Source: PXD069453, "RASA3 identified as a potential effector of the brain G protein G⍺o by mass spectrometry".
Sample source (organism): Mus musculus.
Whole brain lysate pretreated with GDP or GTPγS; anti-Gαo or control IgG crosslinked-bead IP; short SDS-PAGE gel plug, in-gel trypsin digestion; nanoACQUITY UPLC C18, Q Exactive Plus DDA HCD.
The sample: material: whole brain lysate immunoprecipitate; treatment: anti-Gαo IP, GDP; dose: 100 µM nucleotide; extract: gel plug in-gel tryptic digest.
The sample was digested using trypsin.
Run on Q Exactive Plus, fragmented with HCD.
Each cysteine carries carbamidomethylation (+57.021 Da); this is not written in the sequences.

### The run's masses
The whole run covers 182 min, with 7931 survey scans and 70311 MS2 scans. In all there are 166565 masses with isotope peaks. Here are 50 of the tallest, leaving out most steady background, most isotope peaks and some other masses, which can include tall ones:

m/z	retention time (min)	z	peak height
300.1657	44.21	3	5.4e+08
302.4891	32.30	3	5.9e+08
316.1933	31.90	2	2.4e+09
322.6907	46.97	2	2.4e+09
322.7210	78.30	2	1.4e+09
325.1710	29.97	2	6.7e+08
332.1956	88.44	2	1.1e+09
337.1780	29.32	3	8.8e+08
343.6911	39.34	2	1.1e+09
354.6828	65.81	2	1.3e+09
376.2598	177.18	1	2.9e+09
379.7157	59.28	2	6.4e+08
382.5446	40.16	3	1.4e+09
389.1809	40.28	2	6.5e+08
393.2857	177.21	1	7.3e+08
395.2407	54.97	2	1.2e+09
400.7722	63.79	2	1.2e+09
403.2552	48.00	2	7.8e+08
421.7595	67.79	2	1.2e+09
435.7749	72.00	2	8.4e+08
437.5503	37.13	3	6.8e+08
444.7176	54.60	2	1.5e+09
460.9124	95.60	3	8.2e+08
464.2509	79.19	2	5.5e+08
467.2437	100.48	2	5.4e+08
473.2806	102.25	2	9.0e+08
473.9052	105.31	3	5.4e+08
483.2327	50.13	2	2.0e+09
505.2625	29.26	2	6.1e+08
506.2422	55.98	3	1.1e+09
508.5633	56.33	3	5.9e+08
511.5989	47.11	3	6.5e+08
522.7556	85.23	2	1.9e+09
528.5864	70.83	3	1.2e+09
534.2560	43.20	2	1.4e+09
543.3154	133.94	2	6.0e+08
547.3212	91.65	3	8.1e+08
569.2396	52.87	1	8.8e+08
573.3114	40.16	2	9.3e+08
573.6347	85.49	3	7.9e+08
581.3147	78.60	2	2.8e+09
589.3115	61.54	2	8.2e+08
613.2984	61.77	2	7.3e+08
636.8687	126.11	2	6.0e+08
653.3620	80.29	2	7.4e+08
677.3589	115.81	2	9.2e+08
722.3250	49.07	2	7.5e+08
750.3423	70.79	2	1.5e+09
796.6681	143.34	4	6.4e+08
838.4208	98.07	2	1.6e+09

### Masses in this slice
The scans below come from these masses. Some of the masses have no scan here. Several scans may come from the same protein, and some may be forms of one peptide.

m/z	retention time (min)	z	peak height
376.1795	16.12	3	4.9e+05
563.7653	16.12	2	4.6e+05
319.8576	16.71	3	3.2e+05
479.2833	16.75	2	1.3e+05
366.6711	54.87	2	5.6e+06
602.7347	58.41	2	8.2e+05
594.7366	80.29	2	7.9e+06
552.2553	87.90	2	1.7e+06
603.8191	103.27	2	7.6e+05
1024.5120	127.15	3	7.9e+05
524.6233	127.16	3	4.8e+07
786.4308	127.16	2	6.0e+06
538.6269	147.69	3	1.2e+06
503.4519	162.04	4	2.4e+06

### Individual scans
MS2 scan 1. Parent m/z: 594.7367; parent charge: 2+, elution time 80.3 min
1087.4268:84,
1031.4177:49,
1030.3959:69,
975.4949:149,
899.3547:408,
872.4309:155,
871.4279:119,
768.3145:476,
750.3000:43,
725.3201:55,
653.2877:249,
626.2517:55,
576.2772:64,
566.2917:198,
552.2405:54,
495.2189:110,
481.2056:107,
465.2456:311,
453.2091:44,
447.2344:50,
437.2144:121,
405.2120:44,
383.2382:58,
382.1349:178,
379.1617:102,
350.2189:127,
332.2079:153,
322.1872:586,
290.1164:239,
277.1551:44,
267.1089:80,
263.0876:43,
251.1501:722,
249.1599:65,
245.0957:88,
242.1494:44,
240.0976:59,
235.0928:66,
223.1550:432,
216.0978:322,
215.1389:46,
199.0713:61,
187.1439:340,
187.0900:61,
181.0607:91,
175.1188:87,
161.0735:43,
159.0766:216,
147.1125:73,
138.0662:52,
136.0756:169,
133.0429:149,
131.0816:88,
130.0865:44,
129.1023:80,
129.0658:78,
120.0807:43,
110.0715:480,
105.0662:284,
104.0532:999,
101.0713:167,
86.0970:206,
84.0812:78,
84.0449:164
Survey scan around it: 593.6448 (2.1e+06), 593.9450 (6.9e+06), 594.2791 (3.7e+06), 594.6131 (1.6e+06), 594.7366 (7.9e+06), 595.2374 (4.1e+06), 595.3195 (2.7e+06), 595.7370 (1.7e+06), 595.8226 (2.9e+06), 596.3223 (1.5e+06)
Peptide call: TGMMDTDDFR
ID confidence: 99%
Protein: F-actin cross-linking protein (Actn1, A1BN54)
Peaks accounted for:
- immonium M, 104.0532
- immonium F, 120.0807
- a2, 131.0816
- b2, 159.0766
- y1, 175.1188
- b3, 290.1164
- y2, 322.1872
- y3, 437.2144
- y4, 552.2405
- y5, 653.2877
- y6-H2O, 750.3000
- y6, 768.3145
- y7, 899.3547
- y8, 1030.3959
- y9, 1087.4268

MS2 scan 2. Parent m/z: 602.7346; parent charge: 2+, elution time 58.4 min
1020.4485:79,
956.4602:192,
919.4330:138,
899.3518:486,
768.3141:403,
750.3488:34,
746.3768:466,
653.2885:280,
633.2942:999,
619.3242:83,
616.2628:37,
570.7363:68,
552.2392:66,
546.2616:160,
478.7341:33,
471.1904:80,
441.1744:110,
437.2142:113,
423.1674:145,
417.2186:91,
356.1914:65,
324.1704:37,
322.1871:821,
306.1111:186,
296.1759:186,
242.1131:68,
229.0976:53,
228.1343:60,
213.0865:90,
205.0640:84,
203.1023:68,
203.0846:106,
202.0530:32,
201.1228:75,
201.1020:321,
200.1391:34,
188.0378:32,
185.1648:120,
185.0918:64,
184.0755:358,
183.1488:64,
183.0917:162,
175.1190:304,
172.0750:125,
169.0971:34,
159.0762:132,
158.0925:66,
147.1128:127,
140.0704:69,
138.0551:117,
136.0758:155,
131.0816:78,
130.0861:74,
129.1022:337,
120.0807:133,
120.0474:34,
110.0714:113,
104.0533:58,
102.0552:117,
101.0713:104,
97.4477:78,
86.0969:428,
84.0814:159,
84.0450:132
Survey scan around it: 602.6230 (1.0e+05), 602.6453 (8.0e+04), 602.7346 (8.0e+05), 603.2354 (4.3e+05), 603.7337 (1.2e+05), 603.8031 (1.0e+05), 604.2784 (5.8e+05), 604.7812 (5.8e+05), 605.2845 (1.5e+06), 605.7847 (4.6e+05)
Relative to scan 1, the neutral mass is about 16.00 Da heavier. Recurring here: that scan's b2, y1, y2, y3, y4, y5, y6 and y7. Moved by the same mass: that scan's b3 to 306.1111.
Peptide call: TGM[Oxidation]MDTDDFR
ID confidence: 99%
Protein: F-actin cross-linking protein (Actn1, A1BN54)
Peaks accounted for:
- immonium M, 104.0533
- immonium F, 120.0807
- a2, 131.0816
- y1-NH3, 158.0925
- b2, 159.0762
- y1, 175.1190
- b3-CH4SO, 242.1131
- b3, 306.1111
- y2, 322.1871
- y3, 437.2142
- y7-H2O++, 441.1744
- y4, 552.2392
- precursor-CH4SO++, 570.7363
- y5, 653.2885
- y6, 768.3141
- y7, 899.3518

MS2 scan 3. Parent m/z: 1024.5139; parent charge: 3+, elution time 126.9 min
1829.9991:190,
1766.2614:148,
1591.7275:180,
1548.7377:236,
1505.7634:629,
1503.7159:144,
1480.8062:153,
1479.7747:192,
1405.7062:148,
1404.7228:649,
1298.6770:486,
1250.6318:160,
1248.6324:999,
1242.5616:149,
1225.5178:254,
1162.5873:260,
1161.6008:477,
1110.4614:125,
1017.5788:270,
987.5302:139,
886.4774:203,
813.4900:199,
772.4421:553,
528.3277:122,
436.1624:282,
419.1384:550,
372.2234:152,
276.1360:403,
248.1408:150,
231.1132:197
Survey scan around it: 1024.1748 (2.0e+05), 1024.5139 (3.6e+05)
Peptide call: unassigned

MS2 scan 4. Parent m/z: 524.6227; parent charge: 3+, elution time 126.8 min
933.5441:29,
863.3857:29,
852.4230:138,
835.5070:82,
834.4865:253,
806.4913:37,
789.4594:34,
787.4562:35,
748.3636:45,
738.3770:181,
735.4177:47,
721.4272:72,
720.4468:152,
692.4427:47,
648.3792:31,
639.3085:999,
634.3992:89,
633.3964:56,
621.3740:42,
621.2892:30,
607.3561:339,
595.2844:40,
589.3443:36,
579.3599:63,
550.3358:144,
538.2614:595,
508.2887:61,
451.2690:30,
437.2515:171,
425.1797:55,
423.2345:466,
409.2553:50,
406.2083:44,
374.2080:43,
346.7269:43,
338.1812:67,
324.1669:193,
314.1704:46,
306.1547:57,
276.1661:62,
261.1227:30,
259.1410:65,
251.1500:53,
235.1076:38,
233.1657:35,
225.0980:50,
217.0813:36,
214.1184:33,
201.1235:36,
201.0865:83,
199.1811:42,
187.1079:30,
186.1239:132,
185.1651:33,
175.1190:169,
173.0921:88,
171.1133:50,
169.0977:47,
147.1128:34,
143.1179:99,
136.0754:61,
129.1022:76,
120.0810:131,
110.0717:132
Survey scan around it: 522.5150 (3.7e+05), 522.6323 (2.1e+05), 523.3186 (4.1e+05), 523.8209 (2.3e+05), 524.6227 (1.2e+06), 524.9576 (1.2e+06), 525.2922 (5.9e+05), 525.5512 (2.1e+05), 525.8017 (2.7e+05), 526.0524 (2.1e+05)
Peptide call: VSHLLGINVTDFTR
ID confidence: 99%
Protein: Myosin-9 (Myh9, Q8VDD5)
Peaks accounted for:
- immonium H, 110.0717
- immonium F, 120.0810
- internal LG-CO, 143.1179
- b2-H2O, 169.0977
- internal LG, 171.1133
- y1, 175.1190
- internal NV-CO, 186.1239
- b2, 187.1079
- internal VT, 201.1235
- internal NV, 214.1184
- internal TD, 217.0813
- internal SH, 225.0980
- internal HL, 251.1500
- y2-NH3, 259.1410
- y4-NH3++, 261.1227
- y2, 276.1661
- b3-H2O, 306.1547
- b3, 324.1669
- internal SHL, 338.1812
- y3-NH3, 406.2083
- a4, 409.2553
- y3, 423.2345
- b4, 437.2515
- internal SHLL, 451.2690
- y4, 538.2614
- b5, 550.3358
- a6, 579.3599
- b6-H2O, 589.3443
- b6, 607.3561
- y5, 639.3085
- a7, 692.4427
- b7, 720.4468
- y6, 738.3770
- a8, 806.4913
- b8, 834.4865
- y7, 852.4230
- b9, 933.5441

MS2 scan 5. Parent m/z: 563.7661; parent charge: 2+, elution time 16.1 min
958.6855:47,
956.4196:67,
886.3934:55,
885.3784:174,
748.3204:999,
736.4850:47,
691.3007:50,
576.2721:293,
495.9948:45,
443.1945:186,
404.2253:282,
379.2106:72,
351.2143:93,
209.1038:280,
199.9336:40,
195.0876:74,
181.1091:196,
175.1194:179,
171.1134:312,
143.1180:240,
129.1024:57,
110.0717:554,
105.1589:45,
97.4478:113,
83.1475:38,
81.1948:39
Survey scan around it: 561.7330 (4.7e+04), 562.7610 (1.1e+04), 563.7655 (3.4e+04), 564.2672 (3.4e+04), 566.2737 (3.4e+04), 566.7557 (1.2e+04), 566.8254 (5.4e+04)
Peptide call: AVAHGDGDTQR
ID confidence: 99%
Protein: Fatty acid synthase (Fasn, P19096)
Peaks accounted for:
- immonium H, 110.0717
- a2, 143.1180
- b2, 171.1134
- y1, 175.1194
- internal AH-CO, 181.1091
- internal HG, 195.0876
- internal AH, 209.1038
- a4, 351.2143
- b4, 379.2106
- y3, 404.2253
- y8++, 443.1945
- y5, 576.2721
- y6, 691.3007
- y7, 748.3204
- y8, 885.3784
- y9, 956.4196

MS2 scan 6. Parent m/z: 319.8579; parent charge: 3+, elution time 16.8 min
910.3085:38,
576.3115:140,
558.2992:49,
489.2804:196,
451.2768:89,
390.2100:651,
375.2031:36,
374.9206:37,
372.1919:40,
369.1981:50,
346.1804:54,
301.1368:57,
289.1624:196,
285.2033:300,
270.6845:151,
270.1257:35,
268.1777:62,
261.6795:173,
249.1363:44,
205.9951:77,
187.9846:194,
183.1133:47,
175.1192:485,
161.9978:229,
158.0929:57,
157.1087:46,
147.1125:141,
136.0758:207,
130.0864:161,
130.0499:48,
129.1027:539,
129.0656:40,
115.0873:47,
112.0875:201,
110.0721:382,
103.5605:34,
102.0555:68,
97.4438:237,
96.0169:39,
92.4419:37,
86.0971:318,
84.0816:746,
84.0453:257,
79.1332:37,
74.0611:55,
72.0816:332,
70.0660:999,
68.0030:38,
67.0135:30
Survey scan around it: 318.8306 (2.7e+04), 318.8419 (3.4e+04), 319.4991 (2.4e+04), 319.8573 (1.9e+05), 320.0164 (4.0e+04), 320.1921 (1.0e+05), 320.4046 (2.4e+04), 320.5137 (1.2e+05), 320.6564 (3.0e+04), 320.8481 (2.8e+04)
Peptide call: RKPSVTNR
ID confidence: 99%
Protein: SNF-related serine/threonine-protein kinase (Snrk, Q8VDU5)
Peaks accounted for:
- immonium P, 70.0660
- immonium V, 72.0816
- immonium T, 74.0611
- immonium K-NH3, 84.0816
- immonium R-NH3, 112.0875
- y1-H2O, 157.1087
- y1-NH3, 158.0929
- y1, 175.1192
- b2-NH3, 268.1777
- b2, 285.2033
- y2, 289.1624
- y3, 390.2100
- b4-H2O, 451.2768
- y4, 489.2804
- y5-H2O, 558.2992
- y5, 576.3115

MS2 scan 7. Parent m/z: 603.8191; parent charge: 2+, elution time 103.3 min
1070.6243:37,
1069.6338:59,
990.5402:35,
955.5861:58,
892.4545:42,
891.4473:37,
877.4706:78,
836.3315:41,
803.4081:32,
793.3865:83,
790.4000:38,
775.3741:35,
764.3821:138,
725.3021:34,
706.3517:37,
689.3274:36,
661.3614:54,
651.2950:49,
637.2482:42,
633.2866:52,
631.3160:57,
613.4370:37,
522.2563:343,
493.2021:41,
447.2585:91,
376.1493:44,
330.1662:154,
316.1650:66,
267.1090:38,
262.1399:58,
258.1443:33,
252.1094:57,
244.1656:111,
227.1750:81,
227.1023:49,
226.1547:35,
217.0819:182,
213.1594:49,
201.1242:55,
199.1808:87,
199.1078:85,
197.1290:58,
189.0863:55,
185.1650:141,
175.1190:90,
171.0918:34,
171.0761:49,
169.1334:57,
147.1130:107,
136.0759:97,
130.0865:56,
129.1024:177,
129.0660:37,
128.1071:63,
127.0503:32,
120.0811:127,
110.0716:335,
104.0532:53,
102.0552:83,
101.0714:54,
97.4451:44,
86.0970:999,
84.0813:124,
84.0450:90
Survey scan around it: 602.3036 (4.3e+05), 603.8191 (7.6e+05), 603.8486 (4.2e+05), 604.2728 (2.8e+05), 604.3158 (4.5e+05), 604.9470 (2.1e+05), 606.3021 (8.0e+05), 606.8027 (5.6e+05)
Peptide call: TDLLLEPYN[Deamidated]K
ID confidence: 99%
Protein: Myosin-9 (Myh9, Q8VDD5)
Peaks accounted for:
- immonium E-H2O, 84.0450
- immonium K-NH3, 84.0813
- immonium L/I, 86.0970
- immonium E, 102.0552
- y1-H2O, 129.1024
- y1-NH3, 130.0865
- immonium Y, 136.0759
- y1, 147.1130
- a2, 189.0863
- internal EP-CO, 199.1078
- internal LL-CO, 199.1808
- b2, 217.0819
- internal EP, 227.1023
- internal LL, 227.1750
- y2, 262.1399
- b3, 330.1662
- internal PYN[Deamidated], 376.1493
- y4, 522.2563
- y5-H2O, 633.2866
- y5, 651.2950
- y6, 764.3821
- y7, 877.4706

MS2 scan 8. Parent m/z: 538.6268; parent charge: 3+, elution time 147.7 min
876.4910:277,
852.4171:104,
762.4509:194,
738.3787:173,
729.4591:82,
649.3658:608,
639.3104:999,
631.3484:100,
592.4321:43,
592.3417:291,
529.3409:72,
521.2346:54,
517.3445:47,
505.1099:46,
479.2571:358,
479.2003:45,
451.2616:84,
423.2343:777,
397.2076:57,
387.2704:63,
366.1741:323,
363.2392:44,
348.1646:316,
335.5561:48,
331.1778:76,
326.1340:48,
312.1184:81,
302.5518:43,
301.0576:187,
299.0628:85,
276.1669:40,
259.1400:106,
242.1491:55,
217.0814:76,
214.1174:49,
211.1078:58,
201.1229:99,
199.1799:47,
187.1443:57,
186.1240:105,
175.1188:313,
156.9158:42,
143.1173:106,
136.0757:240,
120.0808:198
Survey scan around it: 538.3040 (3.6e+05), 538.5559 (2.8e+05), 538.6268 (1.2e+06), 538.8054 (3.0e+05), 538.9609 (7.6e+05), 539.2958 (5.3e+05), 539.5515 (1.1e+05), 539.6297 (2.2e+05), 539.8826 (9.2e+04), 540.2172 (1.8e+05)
Relative to scan 4, this peptide measures about 42.01 Da heavier. The peaks in common include that scan's y1, y2, y3, y5, y6 and y7. Moved by the same mass: scan 4's b3 to 366.1741, b4 to 479.2571, b5 to 592.3417, b6 to 649.3658, b7 to 762.4509.
Peptide call: [Acetyl]-VSHLLGINVTDFTR
ID confidence: 90%
Protein: Myosin-9 (Myh9, Q8VDD5)
Peaks accounted for:
- immonium F, 120.0808
- y1, 175.1188
- internal NV-CO, 186.1240
- a2, 201.1229
- b2-H2O, 211.1078
- internal NV, 214.1174
- internal TD, 217.0814
- y2-NH3, 259.1400
- y2, 276.1669
- b3-H2O, 348.1646
- b3, 366.1741
- y3, 423.2343
- b4, 479.2571
- y4-NH3, 521.2346
- b5, 592.3417
- b6-H2O, 631.3484
- y5, 639.3104
- b6, 649.3658
- y6, 738.3787
- b7, 762.4509
- y7, 852.4171
- b8, 876.4910

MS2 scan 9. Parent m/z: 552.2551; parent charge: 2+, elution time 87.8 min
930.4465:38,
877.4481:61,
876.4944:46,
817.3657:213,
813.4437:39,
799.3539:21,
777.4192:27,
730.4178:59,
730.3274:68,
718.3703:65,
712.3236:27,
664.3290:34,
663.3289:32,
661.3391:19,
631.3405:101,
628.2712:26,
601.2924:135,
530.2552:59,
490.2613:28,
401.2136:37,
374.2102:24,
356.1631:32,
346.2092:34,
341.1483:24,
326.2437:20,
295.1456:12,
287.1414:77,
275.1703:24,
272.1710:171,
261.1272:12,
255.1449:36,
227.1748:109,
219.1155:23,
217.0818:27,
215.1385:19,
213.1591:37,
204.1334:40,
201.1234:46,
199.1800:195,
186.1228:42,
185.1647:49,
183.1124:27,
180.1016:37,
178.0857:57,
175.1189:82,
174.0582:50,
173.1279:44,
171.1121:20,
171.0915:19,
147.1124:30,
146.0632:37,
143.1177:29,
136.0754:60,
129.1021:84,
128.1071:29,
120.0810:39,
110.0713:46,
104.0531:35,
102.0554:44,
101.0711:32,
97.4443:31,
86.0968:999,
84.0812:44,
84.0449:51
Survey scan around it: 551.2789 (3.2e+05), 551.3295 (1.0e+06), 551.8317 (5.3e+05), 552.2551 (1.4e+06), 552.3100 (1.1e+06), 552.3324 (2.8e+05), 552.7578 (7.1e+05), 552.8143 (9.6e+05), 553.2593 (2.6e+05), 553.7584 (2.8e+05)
Peptide call: [Acetyl]-MLSEAEEPR
ID confidence: 99%
Protein: Tumor necrosis factor alpha-induced protein 8 (Tnfaip8, Q921Z5)
Peaks accounted for:
- immonium E-H2O, 84.0449
- immonium L/I, 86.0968
- immonium E, 102.0554
- immonium M, 104.0531
- a1, 146.0632
- internal LS-CO, 173.1279
- b1, 174.0582
- y1, 175.1189
- internal LS-H2O, 183.1124
- internal LS, 201.1234
- internal SE, 217.0818
- y2-NH3, 255.1449
- y2, 272.1710
- b2, 287.1414
- b3-H2O, 356.1631
- y3, 401.2136
- y4, 530.2552
- y5, 601.2924
- y6-H2O, 712.3236
- y6, 730.3274
- y7-H2O, 799.3539
- y7, 817.3657
- y8, 930.4465

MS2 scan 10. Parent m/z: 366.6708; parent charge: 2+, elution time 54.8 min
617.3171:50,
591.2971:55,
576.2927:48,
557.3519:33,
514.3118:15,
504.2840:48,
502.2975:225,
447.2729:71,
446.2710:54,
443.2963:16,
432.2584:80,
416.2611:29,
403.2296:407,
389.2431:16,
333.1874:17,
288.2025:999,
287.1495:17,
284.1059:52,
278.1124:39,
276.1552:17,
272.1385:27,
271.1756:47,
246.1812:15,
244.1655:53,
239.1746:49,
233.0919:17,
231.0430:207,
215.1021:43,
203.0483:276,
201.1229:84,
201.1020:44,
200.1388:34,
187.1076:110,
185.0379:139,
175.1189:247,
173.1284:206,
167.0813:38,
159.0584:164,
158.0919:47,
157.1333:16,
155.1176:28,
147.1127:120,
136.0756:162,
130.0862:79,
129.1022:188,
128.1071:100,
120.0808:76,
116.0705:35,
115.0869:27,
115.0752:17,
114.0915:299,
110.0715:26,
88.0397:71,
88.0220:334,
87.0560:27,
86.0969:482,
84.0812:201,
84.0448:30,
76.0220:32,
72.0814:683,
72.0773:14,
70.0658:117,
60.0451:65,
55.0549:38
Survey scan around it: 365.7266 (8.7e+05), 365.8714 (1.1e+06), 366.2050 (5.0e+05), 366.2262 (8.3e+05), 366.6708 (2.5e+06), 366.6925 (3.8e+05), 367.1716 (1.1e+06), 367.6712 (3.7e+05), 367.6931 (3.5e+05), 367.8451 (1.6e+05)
Peptide call: none found

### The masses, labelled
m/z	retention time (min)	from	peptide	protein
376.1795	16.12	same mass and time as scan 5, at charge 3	AVAHGDGDTQR	Fasn
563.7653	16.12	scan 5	AVAHGDGDTQR	Fasn
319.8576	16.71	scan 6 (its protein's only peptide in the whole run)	RKPSVTNR	Snrk (rests on one peptide)
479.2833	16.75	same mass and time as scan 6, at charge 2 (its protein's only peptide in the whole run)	RKPSVTNR	Snrk (rests on one peptide)
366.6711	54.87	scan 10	unknown	-
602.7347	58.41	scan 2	TGM[Oxidation]MDTDDFR	Actn1
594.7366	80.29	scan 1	TGMMDTDDFR	Actn1
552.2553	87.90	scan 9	[Acetyl]-MLSEAEEPR	Tnfaip8
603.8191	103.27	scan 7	TDLLLEPYN[Deamidated]K	Myh9
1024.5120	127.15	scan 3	unknown	-
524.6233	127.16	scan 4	VSHLLGINVTDFTR	Myh9
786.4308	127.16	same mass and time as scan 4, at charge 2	VSHLLGINVTDFTR	Myh9
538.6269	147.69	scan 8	[Acetyl]-VSHLLGINVTDFTR	Myh9
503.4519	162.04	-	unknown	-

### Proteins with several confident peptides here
- Scans 4, 7 and 8: 2 peptides of Myosin-9 (Myh9, Q8VDD5). These scans cover residues 290-299 and 374-387 of its 1960 residues.